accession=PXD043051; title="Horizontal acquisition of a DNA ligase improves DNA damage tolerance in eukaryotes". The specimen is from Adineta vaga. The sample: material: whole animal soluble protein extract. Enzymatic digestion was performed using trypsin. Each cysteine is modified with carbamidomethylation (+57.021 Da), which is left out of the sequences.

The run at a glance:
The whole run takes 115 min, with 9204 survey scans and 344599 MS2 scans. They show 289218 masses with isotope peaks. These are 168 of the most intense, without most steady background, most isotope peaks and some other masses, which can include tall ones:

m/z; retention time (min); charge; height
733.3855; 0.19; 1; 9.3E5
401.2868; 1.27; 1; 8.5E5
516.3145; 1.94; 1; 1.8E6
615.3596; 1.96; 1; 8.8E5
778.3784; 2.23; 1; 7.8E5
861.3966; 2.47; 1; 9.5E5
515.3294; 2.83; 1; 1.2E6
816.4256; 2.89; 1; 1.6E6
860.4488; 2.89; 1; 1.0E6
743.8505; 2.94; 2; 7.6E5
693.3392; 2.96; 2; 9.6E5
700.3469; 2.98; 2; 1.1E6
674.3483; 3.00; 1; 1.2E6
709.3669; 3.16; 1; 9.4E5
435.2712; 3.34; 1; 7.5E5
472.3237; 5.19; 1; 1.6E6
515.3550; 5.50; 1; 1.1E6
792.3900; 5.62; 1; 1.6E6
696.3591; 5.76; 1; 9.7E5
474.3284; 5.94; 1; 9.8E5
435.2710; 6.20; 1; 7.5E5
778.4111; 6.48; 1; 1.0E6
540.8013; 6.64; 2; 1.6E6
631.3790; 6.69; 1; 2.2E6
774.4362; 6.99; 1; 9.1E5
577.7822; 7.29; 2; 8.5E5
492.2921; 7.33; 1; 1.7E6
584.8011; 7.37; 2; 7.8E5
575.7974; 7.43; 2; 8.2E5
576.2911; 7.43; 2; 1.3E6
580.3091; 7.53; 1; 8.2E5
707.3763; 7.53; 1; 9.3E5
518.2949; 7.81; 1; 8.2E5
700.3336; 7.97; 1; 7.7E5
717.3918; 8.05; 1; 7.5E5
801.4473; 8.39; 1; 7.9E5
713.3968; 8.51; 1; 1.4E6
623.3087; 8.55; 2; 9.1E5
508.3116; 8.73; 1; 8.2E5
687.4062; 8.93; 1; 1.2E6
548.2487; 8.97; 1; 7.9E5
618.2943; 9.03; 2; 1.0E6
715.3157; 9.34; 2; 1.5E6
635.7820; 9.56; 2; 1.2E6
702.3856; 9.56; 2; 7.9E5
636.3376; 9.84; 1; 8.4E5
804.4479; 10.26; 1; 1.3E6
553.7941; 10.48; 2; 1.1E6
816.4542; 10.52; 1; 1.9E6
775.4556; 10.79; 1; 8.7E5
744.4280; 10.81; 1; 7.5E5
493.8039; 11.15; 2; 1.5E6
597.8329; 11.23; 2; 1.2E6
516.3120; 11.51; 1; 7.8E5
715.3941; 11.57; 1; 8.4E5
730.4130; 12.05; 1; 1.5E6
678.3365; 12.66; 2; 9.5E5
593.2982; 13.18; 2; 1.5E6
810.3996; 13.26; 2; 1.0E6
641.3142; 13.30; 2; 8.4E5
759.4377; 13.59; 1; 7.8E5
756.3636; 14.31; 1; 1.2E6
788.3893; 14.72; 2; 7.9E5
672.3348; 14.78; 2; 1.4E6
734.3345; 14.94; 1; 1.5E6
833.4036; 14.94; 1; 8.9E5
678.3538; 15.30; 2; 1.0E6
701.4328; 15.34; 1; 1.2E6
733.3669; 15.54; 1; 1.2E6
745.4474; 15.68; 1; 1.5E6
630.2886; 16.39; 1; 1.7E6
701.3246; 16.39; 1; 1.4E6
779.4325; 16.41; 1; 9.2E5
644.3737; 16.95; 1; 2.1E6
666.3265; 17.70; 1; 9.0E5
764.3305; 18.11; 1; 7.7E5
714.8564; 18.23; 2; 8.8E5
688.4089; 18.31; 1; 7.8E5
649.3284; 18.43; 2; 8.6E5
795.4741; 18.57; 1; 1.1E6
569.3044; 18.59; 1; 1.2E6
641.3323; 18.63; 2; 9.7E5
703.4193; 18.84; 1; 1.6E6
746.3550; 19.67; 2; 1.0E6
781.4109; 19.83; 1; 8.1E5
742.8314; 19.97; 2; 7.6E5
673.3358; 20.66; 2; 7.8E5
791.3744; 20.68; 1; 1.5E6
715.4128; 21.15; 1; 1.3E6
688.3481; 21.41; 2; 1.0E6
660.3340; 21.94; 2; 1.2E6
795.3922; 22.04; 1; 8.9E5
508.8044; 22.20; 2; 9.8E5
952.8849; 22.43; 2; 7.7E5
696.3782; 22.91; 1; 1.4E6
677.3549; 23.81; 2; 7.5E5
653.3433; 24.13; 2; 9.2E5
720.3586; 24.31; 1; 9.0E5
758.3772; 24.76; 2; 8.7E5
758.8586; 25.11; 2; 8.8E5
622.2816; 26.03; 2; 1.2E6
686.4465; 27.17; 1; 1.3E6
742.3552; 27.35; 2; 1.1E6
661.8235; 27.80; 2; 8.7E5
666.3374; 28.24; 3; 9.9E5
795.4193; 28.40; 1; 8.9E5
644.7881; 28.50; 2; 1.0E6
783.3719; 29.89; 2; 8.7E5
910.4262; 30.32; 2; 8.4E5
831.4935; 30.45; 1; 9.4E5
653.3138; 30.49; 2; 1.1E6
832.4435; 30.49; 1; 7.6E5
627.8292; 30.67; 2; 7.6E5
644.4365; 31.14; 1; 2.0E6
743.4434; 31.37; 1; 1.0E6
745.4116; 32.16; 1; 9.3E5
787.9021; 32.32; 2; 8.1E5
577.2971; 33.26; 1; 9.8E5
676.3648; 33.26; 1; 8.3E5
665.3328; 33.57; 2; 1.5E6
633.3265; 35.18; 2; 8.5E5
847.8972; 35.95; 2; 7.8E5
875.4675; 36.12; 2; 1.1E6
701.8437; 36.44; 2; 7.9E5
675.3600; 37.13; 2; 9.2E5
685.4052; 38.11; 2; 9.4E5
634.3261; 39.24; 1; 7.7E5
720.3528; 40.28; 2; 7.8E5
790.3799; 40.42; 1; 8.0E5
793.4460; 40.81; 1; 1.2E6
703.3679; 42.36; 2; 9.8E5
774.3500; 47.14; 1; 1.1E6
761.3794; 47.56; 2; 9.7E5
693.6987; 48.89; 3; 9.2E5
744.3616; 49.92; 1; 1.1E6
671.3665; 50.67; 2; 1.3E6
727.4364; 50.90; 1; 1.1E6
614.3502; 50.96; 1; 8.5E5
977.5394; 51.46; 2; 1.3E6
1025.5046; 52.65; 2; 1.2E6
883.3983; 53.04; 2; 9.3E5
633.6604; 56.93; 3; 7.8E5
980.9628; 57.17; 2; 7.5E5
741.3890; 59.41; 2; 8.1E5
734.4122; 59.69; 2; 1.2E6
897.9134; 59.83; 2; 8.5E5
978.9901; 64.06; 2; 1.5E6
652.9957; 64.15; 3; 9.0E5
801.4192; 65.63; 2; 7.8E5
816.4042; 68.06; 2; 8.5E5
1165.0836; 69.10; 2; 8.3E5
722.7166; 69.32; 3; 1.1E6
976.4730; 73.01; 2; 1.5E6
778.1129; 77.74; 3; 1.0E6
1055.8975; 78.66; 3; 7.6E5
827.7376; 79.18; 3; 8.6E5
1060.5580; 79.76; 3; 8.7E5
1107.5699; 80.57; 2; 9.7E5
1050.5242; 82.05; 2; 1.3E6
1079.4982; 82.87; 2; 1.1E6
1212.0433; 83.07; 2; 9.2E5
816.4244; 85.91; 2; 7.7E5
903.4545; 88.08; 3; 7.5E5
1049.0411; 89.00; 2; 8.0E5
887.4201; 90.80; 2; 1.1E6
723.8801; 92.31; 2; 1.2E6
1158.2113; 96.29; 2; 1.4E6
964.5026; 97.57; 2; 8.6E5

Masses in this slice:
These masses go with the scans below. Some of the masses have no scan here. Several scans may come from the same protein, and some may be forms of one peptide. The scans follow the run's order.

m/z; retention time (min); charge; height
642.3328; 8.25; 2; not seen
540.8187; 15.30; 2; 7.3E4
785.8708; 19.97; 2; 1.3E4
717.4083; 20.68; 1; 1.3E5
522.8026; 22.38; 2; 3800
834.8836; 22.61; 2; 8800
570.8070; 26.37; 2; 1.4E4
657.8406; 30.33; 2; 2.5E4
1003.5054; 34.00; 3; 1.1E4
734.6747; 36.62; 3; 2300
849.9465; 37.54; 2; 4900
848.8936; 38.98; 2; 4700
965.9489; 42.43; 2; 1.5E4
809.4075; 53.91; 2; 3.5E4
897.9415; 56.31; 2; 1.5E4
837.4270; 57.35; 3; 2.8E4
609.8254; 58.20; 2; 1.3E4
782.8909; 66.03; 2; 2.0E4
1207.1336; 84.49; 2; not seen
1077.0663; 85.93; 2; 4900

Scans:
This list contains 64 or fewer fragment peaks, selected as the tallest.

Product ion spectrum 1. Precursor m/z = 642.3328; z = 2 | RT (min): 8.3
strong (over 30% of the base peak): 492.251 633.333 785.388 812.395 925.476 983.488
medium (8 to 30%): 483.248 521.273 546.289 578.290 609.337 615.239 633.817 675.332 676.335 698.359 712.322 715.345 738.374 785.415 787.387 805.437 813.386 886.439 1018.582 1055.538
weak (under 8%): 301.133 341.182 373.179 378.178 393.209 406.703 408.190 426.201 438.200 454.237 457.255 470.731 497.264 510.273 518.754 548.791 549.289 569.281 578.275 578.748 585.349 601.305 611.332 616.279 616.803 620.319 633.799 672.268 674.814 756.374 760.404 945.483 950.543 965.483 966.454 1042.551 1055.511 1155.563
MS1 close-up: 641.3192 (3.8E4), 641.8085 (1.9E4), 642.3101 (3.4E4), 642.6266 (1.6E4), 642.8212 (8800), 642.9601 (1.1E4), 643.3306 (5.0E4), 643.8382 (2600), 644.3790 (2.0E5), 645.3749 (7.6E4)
Proposed sequence: KTEIHEIEER [very strong]
Fragment annotation: 341.18 -> b3-H2O, 406.70 -> y6++, 454.24 -> y7-H2O++, 518.75 -> y8-H2O++, 546.29 -> y4, 569.28 -> y9-H2O++, 578.29 -> y9++, 609.34 -> b5, 633.33 -> precursor-H2O++, 633.82 -> precursor-NH3++, 675.33 -> y5, 738.37 -> b6, 812.40 -> y6, 925.48 -> y7, 1155.56 -> y9

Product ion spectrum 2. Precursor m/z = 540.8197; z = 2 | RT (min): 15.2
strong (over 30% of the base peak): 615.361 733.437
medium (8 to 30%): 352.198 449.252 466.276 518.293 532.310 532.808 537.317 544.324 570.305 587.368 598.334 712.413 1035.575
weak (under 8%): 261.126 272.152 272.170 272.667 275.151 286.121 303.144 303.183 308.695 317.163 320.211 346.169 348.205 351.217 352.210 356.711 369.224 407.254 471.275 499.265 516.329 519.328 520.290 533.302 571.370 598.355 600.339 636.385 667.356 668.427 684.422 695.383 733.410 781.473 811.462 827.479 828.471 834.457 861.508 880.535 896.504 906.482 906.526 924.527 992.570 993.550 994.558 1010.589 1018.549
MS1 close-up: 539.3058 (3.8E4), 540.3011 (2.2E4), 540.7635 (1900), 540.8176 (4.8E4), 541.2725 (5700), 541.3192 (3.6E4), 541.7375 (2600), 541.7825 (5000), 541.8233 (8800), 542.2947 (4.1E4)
Proposed sequence: unknown

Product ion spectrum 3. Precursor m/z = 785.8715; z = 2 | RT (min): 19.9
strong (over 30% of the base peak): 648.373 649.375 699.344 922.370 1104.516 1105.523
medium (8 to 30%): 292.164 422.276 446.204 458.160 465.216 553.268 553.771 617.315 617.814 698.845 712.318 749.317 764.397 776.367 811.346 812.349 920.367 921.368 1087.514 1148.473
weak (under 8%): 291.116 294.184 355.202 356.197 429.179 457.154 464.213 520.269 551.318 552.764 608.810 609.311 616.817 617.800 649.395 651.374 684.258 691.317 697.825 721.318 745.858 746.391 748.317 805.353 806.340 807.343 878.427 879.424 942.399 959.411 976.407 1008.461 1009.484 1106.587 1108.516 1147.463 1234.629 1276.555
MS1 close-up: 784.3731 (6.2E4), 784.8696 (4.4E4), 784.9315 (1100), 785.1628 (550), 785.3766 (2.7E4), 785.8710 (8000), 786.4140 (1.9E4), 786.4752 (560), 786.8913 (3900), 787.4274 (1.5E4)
Proposed sequence: none found
Seems to contain ions of: GDYKPEDDPEKFK, 2+, precursor 784.37. Ions: 422.28 -> y3, 464.21 -> b4, 551.32 -> y4, 648.37 -> y5, 878.43 -> y7, 920.37 -> b8, 1104.52 -> y9

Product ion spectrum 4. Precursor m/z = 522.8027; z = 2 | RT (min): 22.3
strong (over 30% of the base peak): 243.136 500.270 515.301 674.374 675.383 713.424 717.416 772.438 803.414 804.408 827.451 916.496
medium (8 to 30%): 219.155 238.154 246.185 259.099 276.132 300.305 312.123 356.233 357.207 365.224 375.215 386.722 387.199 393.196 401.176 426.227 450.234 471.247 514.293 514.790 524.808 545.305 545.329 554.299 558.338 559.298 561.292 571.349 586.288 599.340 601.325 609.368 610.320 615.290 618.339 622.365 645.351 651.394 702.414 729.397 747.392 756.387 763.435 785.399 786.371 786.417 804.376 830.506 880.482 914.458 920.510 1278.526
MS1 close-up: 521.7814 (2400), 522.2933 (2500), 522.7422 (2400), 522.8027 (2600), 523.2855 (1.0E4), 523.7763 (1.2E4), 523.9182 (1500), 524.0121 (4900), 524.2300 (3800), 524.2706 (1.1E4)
Proposed sequence: KLEEVLDAK [very strong]
Fragment annotation: 471.25 -> int(LEEV), 500.27 -> b4, 545.33 -> y5, 571.35 -> a5, 599.34 -> b5, 674.37 -> y6, 785.40 -> y7-H2O, 803.41 -> y7, 827.45 -> b7, 880.48 -> b8-H2O, 916.50 -> y8

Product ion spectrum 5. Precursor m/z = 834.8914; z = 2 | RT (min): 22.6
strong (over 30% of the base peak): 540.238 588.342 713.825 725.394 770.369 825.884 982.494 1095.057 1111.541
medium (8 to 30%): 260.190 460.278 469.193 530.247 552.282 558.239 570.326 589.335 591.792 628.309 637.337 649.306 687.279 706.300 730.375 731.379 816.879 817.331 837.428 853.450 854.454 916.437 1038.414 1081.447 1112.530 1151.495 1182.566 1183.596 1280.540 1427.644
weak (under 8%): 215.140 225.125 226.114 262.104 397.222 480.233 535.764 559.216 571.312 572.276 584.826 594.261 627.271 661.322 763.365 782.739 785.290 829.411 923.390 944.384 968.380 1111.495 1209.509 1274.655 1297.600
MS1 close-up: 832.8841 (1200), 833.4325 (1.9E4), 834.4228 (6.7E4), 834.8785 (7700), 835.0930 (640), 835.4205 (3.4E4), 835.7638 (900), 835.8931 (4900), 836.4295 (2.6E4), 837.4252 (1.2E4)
Proposed sequence: ELEDAEEQHQAEIK [very strong]
Fragment annotation: 215.14 -> a2, 225.13 -> b2-H2O, 460.28 -> y4, 469.19 -> b4-H2O, 530.25 -> a5, 540.24 -> b5-H2O, 558.24 -> b5, 570.33 -> y5-H2O, 571.31 -> y5-NH3, 588.34 -> y5, 591.79 -> y10++, 649.31 -> y11++, 687.28 -> b6, 713.83 -> y12++, 725.39 -> y6, 770.37 -> y13++, 825.88 -> precursor-H2O++, 853.45 -> y7, 944.38 -> b8, 982.49 -> y8, 1081.45 -> b9, 1111.54 -> y9, 1182.57 -> y10, 1209.51 -> b10, 1280.54 -> b11, 1297.60 -> y11

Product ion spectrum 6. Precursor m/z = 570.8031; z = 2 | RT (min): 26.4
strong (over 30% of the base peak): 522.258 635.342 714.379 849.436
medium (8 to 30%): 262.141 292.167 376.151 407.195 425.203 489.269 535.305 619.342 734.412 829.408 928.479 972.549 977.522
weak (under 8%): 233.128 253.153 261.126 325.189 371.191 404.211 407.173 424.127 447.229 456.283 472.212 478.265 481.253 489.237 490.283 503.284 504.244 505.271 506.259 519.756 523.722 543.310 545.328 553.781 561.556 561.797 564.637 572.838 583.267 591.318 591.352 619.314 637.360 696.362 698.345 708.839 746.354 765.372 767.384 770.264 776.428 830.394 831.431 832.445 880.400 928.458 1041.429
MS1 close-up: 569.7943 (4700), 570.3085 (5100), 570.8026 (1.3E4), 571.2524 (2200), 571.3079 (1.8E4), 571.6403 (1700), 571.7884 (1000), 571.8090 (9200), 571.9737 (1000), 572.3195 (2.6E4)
Proposed sequence: YKDVLPYDK [very strong]
Fragment annotation: 233.13 -> int(PY-CO), 261.13 -> int(PY), 262.14 -> y2, 292.17 -> b2, 376.15 -> int(PYD), 407.20 -> b3, 425.20 -> y3, 456.28 -> int(KDVL), 478.27 -> a4, 489.24 -> b4-NH3, 489.27 -> y8++, 504.24 -> y4-H2O, 506.26 -> b4, 522.26 -> y4, 561.80 -> precursor-H2O++, 591.35 -> a5, 619.34 -> b5, 635.34 -> y5, 734.41 -> y6, 831.43 -> y7-H2O, 849.44 -> y7, 977.52 -> y8

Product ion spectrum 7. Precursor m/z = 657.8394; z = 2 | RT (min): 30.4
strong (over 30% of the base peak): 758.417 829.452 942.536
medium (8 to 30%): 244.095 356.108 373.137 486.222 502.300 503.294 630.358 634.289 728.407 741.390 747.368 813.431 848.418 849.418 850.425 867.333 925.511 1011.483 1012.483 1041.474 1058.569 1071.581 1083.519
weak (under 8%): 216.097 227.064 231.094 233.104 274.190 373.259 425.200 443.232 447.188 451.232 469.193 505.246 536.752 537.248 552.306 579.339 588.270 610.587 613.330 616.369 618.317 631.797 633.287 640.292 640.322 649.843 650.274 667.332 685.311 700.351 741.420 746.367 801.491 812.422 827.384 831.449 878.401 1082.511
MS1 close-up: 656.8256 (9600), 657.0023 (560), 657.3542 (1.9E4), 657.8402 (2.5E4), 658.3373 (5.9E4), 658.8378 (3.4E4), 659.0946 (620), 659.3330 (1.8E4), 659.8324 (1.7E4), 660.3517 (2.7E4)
Proposed sequence: DQELAQQEVVR [very strong]
Fragment annotation: 216.10 -> a2, 227.06 -> b2-NH3, 244.10 -> b2, 274.19 -> y2, 356.11 -> b3-NH3, 373.14 -> b3, 373.26 -> y3, 469.19 -> b4-NH3, 486.22 -> b4, 502.30 -> y4, 613.33 -> y5-NH3, 630.36 -> y5, 685.31 -> b6, 741.39 -> y6-NH3, 758.42 -> y6, 812.42 -> y7-NH3, 829.45 -> y7, 925.51 -> y8-NH3, 942.54 -> y8, 1041.47 -> b9, 1071.58 -> y9

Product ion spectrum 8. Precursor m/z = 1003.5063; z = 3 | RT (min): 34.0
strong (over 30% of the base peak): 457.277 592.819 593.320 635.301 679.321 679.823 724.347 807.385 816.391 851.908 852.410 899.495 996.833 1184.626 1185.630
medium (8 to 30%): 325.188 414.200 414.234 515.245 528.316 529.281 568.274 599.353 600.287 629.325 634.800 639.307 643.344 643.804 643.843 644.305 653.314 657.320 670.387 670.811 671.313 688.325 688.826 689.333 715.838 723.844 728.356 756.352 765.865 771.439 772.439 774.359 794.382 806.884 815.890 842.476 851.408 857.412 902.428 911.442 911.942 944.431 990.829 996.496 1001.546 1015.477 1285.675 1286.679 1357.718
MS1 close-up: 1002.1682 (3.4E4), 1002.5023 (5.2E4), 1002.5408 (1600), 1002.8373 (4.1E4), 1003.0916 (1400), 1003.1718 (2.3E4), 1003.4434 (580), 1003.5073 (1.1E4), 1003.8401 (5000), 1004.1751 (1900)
Proposed sequence: no peptide assigned

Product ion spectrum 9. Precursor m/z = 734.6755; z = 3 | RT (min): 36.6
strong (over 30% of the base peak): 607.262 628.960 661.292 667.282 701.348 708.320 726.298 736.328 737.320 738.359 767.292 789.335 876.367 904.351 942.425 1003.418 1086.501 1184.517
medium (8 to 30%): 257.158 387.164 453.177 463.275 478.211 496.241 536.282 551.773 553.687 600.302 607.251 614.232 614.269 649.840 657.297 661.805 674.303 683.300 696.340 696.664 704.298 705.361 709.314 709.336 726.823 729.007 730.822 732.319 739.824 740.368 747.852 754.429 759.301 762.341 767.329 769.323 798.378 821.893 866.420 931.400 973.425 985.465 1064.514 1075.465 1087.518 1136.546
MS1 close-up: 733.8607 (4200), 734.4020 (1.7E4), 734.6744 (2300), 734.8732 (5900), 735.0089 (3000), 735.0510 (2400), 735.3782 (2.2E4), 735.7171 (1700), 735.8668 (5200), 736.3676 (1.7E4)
Proposed sequence: N[+0.9840]RDSSIDSPILVHCSAGCGR [strong]
Fragment annotation: 387.16 -> b3, 478.21 -> b9-H2O++, 600.30 -> b11++, 607.26 -> y6, 649.84 -> b12++, 657.30 -> b6-NH3, 674.30 -> b6, 729.01 -> precursor-NH3+++, 767.29 -> y7, 789.34 -> b7, 798.38 -> b14++, 876.37 -> b8, 904.35 -> y8, 973.43 -> b9, 1003.42 -> y9, 1086.50 -> b10

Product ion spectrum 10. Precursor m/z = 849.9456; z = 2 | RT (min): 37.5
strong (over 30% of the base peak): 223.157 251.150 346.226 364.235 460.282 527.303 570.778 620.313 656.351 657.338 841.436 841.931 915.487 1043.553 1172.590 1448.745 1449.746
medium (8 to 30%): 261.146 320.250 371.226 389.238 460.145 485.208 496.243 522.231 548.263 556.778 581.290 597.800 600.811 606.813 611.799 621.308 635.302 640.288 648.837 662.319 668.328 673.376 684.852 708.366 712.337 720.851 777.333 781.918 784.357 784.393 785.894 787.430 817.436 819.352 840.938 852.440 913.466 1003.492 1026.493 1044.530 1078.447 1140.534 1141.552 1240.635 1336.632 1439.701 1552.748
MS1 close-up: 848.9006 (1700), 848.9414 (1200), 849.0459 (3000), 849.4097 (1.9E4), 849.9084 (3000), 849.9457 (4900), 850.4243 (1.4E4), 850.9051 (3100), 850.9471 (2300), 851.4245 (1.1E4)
Proposed sequence: HLLYEQQNNVAELK [very strong]
Fragment annotation: 223.16 -> a2, 251.15 -> b2, 346.23 -> b3-H2O, 364.24 -> b3, 371.23 -> y3-H2O, 389.24 -> y3, 460.28 -> y4, 485.21 -> int(QQNN), 527.30 -> b4, 570.78 -> b9++, 611.80 -> b10-NH3++, 620.31 -> b10++, 656.35 -> b5, 668.33 -> y11++, 673.38 -> y6, 784.39 -> b6, 787.43 -> y7, 840.94 -> precursor-H2O++, 841.44 -> precursor-NH3++, 841.93 -> precursor-NH3++ isotope, 915.49 -> y8, 1026.49 -> b8, 1043.55 -> y9, 1140.53 -> b9, 1172.59 -> y10, 1439.70 -> b12, 1448.75 -> y12, 1449.75 -> y12 isotope, 1552.75 -> b13

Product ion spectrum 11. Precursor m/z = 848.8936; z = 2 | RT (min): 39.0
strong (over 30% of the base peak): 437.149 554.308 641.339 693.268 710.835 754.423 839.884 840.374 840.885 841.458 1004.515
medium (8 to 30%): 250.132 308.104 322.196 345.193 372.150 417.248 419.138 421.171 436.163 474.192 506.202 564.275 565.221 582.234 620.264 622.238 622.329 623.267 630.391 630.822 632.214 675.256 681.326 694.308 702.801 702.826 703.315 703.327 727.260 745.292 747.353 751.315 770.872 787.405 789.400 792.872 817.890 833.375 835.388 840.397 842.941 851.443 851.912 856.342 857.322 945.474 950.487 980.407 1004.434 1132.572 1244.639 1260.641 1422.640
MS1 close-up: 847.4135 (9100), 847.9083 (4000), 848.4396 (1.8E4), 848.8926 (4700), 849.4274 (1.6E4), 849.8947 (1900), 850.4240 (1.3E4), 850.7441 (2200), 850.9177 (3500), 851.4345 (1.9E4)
Proposed sequence: EFCQQYSLSHELR [very strong]
Fragment annotation: 417.25 -> y3, 419.14 -> b3-H2O, 436.16 -> int(FCQ), 437.15 -> b3, 554.31 -> y4, 630.82 -> y10++, 641.34 -> y5, 675.26 -> b5-H2O, 693.27 -> b5, 710.84 -> y11++, 754.42 -> y6, 839.88 -> precursor-H2O++, 840.37 -> precursor-NH3++, 841.46 -> y7, 856.34 -> b6, 1004.52 -> y8, 1132.57 -> y9, 1260.64 -> y10

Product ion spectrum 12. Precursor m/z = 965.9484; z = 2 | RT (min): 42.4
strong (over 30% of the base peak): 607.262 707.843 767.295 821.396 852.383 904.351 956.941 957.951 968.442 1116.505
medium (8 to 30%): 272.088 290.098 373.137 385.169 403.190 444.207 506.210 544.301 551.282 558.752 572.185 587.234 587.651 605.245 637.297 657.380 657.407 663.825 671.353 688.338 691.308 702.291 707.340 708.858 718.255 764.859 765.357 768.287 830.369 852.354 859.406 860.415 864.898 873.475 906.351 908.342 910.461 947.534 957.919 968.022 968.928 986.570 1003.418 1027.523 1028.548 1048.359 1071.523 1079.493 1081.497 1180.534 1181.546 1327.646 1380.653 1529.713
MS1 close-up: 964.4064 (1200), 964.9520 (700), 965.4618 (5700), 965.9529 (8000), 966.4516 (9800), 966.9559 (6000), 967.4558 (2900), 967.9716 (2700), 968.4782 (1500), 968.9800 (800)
Relative to scan 9, this peptide measures about 271.12 Da lighter. The peaks in common include that scan's y6, y7, y8 and y9. Shifted by that mass: scan 9's b8 to 605.25 (b6 here), b9 to 702.29 (b7 here).
Proposed sequence: DSSIDSPILVHCSAGCGR [very strong]
Fragment annotation: 272.09 -> b3-H2O, 290.10 -> b3, 385.17 -> b4-H2O, 558.75 -> y10++, 587.23 -> b6-H2O, 605.25 -> b6, 607.26 -> y6, 663.83 -> y12++, 702.29 -> b7, 707.34 -> y13++, 764.86 -> y14++, 765.36 -> y14++ isotope, 767.30 -> y7, 821.40 -> y15++, 864.90 -> y16++, 904.35 -> y8, 910.46 -> b9-H2O, 956.94 -> precursor-H2O++, 1003.42 -> y9, 1027.52 -> b10, 1116.51 -> y10

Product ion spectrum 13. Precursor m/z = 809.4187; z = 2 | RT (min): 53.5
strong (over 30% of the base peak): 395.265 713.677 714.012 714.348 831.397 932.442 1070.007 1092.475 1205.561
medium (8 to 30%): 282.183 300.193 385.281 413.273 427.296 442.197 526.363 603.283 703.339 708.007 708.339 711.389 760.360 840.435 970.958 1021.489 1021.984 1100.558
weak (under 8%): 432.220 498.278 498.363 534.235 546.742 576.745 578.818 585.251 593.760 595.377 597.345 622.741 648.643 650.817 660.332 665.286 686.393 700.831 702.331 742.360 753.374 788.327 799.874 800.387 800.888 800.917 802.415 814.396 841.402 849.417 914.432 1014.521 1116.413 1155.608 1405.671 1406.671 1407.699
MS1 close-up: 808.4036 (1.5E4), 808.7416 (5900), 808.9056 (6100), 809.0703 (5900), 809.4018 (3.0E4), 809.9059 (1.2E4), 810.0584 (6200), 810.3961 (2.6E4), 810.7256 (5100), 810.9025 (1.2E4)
Proposed sequence: IVSIICTANDVEAGR [very strong]
Fragment annotation: 282.18 -> b3-H2O, 300.19 -> b3, 385.28 -> a4, 395.27 -> b4-H2O, 413.27 -> b4, 432.22 -> y4, 498.36 -> a5, 526.36 -> b5, 546.74 -> y10++, 603.28 -> y11++, 650.82 -> y12-H2O++, 686.39 -> b6, 703.34 -> y13++, 760.36 -> y7, 831.40 -> y8, 914.43 -> y9-H2O, 932.44 -> y9, 1092.48 -> y10, 1205.56 -> y11, 1405.67 -> y13, 1406.67 -> y13 isotope

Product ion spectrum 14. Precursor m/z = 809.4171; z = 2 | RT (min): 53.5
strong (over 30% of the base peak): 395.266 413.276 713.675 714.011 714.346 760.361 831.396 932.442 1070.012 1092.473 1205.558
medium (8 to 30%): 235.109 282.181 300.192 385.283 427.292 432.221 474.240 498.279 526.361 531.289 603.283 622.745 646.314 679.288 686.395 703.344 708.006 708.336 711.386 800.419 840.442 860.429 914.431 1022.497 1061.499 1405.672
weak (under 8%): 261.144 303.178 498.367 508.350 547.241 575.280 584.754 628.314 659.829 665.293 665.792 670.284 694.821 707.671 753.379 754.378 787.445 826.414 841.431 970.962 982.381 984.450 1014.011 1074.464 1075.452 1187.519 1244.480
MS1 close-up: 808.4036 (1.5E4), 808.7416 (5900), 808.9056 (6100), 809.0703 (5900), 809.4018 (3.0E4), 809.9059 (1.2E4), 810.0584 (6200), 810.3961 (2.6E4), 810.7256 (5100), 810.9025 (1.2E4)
Same precursor as scan 13 and at about the same time. Recurring here: scan 13's y7, y8, y9, y10, y11, y11++, y13 and y13++.
Proposed sequence: IVSIICTANDVEAGR [very strong]
Fragment annotation: 282.18 -> b3-H2O, 300.19 -> b3, 303.18 -> y3, 385.28 -> a4, 395.27 -> b4-H2O, 413.28 -> b4, 432.22 -> y4, 474.24 -> int(SIIC), 498.37 -> a5, 508.35 -> b5-H2O, 526.36 -> b5, 531.29 -> y5, 603.28 -> y11++, 646.31 -> y6, 659.83 -> y12++, 686.40 -> b6, 694.82 -> y13-NH3++, 703.34 -> y13++, 760.36 -> y7, 787.45 -> b7, 800.42 -> precursor-H2O++, 831.40 -> y8, 914.43 -> y9-H2O, 932.44 -> y9, 1074.46 -> y10-H2O, 1075.45 -> y10-NH3, 1092.47 -> y10, 1205.56 -> y11, 1405.67 -> y13

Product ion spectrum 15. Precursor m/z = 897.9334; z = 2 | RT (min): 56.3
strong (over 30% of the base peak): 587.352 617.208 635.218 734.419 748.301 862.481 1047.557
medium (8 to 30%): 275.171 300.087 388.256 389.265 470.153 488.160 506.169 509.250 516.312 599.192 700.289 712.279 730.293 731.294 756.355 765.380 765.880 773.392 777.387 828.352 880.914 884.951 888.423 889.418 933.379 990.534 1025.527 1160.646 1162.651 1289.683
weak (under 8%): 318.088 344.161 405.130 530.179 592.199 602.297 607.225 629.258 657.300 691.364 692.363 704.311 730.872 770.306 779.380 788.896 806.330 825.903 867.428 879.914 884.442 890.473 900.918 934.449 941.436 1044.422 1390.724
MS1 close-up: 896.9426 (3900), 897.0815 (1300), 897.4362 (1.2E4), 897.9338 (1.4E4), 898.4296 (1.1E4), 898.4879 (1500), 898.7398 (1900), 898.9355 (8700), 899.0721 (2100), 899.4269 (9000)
Proposed sequence: DSDSTEIGQQFAQLQK [very strong]
Fragment annotation: 275.17 -> y2, 300.09 -> b3-H2O, 318.09 -> b3, 388.26 -> y3, 405.13 -> b4, 488.16 -> b5-H2O, 506.17 -> b5, 516.31 -> y4, 587.35 -> y5, 617.21 -> b6-H2O, 635.22 -> b6, 730.29 -> b7-H2O, 730.87 -> y13-NH3++, 734.42 -> y6, 748.30 -> b7, 862.48 -> y7, 889.42 -> precursor-NH3++, 933.38 -> b9, 990.53 -> y8, 1044.42 -> b10-NH3, 1047.56 -> y9, 1160.65 -> y10, 1289.68 -> y11, 1390.72 -> y12

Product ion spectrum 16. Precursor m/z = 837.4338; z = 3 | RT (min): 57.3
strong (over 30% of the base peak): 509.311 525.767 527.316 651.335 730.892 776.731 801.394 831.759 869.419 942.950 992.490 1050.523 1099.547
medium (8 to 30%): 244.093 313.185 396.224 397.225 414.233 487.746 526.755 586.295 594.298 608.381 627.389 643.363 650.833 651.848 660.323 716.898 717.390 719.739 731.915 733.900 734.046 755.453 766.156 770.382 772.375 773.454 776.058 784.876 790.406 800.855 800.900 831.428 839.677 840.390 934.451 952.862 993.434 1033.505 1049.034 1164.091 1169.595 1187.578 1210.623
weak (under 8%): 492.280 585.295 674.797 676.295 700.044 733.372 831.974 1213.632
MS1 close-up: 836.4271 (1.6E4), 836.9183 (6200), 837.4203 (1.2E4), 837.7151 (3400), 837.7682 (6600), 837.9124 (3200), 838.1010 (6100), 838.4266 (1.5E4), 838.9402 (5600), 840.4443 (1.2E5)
Proposed sequence: unknown

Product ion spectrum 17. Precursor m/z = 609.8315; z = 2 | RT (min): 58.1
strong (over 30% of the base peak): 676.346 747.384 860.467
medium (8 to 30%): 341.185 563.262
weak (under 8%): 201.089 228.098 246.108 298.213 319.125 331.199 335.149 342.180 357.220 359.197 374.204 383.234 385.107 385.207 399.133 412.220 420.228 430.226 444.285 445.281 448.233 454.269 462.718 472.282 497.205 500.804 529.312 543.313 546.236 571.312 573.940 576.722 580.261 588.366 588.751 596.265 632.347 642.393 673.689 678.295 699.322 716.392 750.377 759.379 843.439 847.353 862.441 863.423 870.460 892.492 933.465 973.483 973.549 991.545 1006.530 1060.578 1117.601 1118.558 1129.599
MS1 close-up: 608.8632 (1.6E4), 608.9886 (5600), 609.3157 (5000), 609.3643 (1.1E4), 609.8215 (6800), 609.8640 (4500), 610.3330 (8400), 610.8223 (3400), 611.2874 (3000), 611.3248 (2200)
Proposed sequence: TGSIIAIDLCR [very strong]
Fragment annotation: 228.10 -> b3-H2O, 246.11 -> b3, 298.21 -> int(IIA), 331.20 -> a4, 335.15 -> y2, 341.19 -> b4-H2O, 359.20 -> b4, 430.23 -> y3-H2O, 448.23 -> y3, 454.27 -> b5-H2O, 472.28 -> b5, 543.31 -> b6, 546.24 -> y4-NH3, 563.26 -> y4, 676.35 -> y5, 747.38 -> y6, 843.44 -> y7-NH3, 860.47 -> y7, 973.55 -> y8, 1060.58 -> y9, 1117.60 -> y10

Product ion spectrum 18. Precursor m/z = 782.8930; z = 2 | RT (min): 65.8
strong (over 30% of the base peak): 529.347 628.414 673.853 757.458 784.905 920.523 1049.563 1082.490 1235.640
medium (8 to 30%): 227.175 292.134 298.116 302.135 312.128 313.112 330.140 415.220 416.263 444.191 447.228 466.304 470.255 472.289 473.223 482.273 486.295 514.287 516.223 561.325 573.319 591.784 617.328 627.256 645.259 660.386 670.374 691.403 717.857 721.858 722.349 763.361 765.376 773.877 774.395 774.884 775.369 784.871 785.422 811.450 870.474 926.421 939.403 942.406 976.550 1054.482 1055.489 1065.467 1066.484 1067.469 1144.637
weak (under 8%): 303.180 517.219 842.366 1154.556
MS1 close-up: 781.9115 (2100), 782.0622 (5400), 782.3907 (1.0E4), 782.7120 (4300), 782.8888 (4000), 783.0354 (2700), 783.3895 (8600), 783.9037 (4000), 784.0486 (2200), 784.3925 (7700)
Proposed sequence: NSQWEYEVLLQR [very strong]
Fragment annotation: 227.18 -> int(LL), 303.18 -> y2, 312.13 -> b3-H2O, 313.11 -> b3-NH3, 330.14 -> b3, 416.26 -> y3, 444.19 -> int(QWE), 516.22 -> b4, 529.35 -> y4, 627.26 -> b5-H2O, 628.41 -> y5, 645.26 -> b5, 757.46 -> y6, 920.52 -> y7, 1049.56 -> y8, 1235.64 -> y9

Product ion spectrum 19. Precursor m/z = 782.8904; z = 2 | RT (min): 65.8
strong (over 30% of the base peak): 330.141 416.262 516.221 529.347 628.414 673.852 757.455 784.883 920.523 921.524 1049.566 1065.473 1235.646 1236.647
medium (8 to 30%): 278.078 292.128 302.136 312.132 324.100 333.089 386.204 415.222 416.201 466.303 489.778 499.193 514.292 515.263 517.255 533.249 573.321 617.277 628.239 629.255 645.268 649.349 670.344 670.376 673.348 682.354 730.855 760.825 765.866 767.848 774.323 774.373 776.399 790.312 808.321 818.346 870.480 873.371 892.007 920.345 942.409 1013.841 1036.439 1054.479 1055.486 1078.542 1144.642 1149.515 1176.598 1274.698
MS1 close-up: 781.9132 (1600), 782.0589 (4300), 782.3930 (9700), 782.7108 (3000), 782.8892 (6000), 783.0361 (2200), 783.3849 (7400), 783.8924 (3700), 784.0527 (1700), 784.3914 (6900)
Same precursor as scan 18 and at about the same time. Shared peaks include scan 18's b5, y3, y4, y5, y6, y7, y8 and y9.
Proposed sequence: NSQWEYEVLLQR [very strong]
Fragment annotation: 312.13 -> b3-H2O, 330.14 -> b3, 416.26 -> y3, 499.19 -> b4-NH3, 516.22 -> b4, 529.35 -> y4, 628.24 -> b5-NH3, 628.41 -> y5, 645.27 -> b5, 673.35 -> y10-H2O++, 682.35 -> y10++, 757.46 -> y6, 774.37 -> precursor-NH3++, 790.31 -> b6-H2O, 808.32 -> b6, 920.35 -> b7-NH3, 920.52 -> y7, 921.52 -> y7 isotope, 1036.44 -> b8, 1049.57 -> y8, 1149.52 -> b9, 1235.65 -> y9, 1236.65 -> y9 isotope

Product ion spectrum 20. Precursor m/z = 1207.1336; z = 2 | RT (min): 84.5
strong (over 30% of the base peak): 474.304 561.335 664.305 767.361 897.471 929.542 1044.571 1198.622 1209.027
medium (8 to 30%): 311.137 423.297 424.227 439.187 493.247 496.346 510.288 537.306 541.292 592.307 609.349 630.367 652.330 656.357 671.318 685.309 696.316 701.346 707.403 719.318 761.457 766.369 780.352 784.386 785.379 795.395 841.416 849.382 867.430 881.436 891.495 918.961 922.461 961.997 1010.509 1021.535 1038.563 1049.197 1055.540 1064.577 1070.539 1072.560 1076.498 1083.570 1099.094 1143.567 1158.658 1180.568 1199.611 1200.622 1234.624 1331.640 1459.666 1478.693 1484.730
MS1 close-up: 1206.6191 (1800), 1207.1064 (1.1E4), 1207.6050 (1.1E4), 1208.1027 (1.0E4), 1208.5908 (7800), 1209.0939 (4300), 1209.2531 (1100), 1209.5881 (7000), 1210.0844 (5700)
Proposed sequence: EAQLNEVLSASNLDPASLSVVTR [strong]
Fragment annotation: 311.14 -> b3-H2O, 474.30 -> y4, 561.34 -> y5, 685.31 -> b6, 761.46 -> y7, 766.37 -> b7-H2O, 767.36 -> b7-NH3, 784.39 -> b7, 897.47 -> b8, 929.54 -> y9, 1044.57 -> y10, 1055.54 -> b10, 1198.62 -> precursor-NH3++, 1484.73 -> b14

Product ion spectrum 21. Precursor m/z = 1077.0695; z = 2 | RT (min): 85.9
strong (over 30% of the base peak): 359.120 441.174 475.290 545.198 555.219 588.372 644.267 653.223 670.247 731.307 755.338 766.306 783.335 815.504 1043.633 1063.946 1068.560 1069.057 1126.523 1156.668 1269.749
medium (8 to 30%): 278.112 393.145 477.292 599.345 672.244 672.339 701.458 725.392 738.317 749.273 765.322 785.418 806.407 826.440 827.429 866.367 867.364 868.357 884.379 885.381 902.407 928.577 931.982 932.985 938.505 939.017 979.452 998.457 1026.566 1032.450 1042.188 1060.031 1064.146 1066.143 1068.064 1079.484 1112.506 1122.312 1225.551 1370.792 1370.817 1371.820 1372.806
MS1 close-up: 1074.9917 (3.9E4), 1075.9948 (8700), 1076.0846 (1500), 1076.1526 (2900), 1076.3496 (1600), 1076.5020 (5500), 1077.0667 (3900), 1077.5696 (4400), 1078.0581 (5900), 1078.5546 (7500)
Proposed sequence: NYYNDITLNNLNLINTLK [very strong]
Fragment annotation: 278.11 -> b2, 441.17 -> b3, 475.29 -> y4, 555.22 -> b4, 588.37 -> y5, 653.22 -> b5-NH3, 670.25 -> b5, 701.46 -> y6, 755.34 -> a6, 765.32 -> b6-H2O, 766.31 -> b6-NH3, 783.34 -> b6, 815.50 -> y7, 866.37 -> b7-H2O, 867.36 -> b7-NH3, 884.38 -> b7, 928.58 -> y8, 938.51 -> y16++, 979.45 -> b8-H2O, 1068.06 -> precursor-H2O++, 1068.56 -> precursor-NH3++, 1069.06 -> precursor-NH3++ isotope, 1156.67 -> y10, 1225.55 -> b10, 1269.75 -> y11, 1370.79 -> y12

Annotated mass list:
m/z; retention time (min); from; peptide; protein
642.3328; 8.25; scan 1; KTEIHEIEER; Dynein regulatory complex subunit 4 (A0A815BY61)
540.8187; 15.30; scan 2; unknown; -
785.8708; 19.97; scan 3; unknown; -
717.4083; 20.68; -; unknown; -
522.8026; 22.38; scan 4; KLEEVLDAK; Dynein regulatory complex subunit 4 (A0A815BY61)
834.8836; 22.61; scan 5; ELEDAEEQHQAEIK; Dynein regulatory complex subunit 4 (A0A815BY61)
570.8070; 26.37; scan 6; YKDVLPYDK; protein-tyrosine-phosphatase (A0A814EQG8)
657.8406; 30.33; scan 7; DQELAQQEVVR; Dynein regulatory complex subunit 4 (A0A815BY61)
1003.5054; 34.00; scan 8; unknown; -
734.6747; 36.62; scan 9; N[+0.9840]RDSSIDSPILVHCSAGCGR; a variant or close relative of protein-tyrosine-phosphatase (A0A814EQG8)
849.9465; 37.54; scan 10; HLLYEQQNNVAELK; Dynein regulatory complex subunit 4 (A0A815BY61)
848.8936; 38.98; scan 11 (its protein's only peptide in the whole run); EFCQQYSLSHELR; Uncharacterized protein (A0A814HSW6) (rests on one peptide)
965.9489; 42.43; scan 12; DSSIDSPILVHCSAGCGR; a variant or close relative of protein-tyrosine-phosphatase (A0A814EQG8)
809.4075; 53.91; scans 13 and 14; IVSIICTANDVEAGR; protein-tyrosine-phosphatase (A0A814EQG8)
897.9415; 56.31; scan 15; DSDSTEIGQQFAQLQK; protein-tyrosine-phosphatase (A0A814EQG8)
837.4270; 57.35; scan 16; unknown; -
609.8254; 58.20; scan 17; TGSIIAIDLCR; protein-tyrosine-phosphatase (A0A814EQG8)
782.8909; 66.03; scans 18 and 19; NSQWEYEVLLQR; Dynein regulatory complex subunit 4 (A0A815BY61)
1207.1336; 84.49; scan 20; EAQLNEVLSASNLDPASLSVVTR; Dynein regulatory complex subunit 4 (A0A815BY61)
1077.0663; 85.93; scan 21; NYYNDITLNNLNLINTLK; Dynein regulatory complex subunit 4 (A0A815BY61)

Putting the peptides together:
- Scans 1, 4, 5, 7, 10, 18, 19, 20 and 21: 8 peptides of Dynein regulatory complex subunit 4 (OKA104_LOCUS5526, A0A815BY61, Adineta steineri). These scans cover residues 86-99, 107-120, 154-164, 208-217, 238-255, 326-337 and 385-416 of its 481 residues.
- Scans 6, 9, 12, 13, 14, 15 and 17: 6 peptides of protein-tyrosine-phosphatase (EDS130_LOCUS13376, A0A814EQG8, Adineta ricciae) or of its close relatives.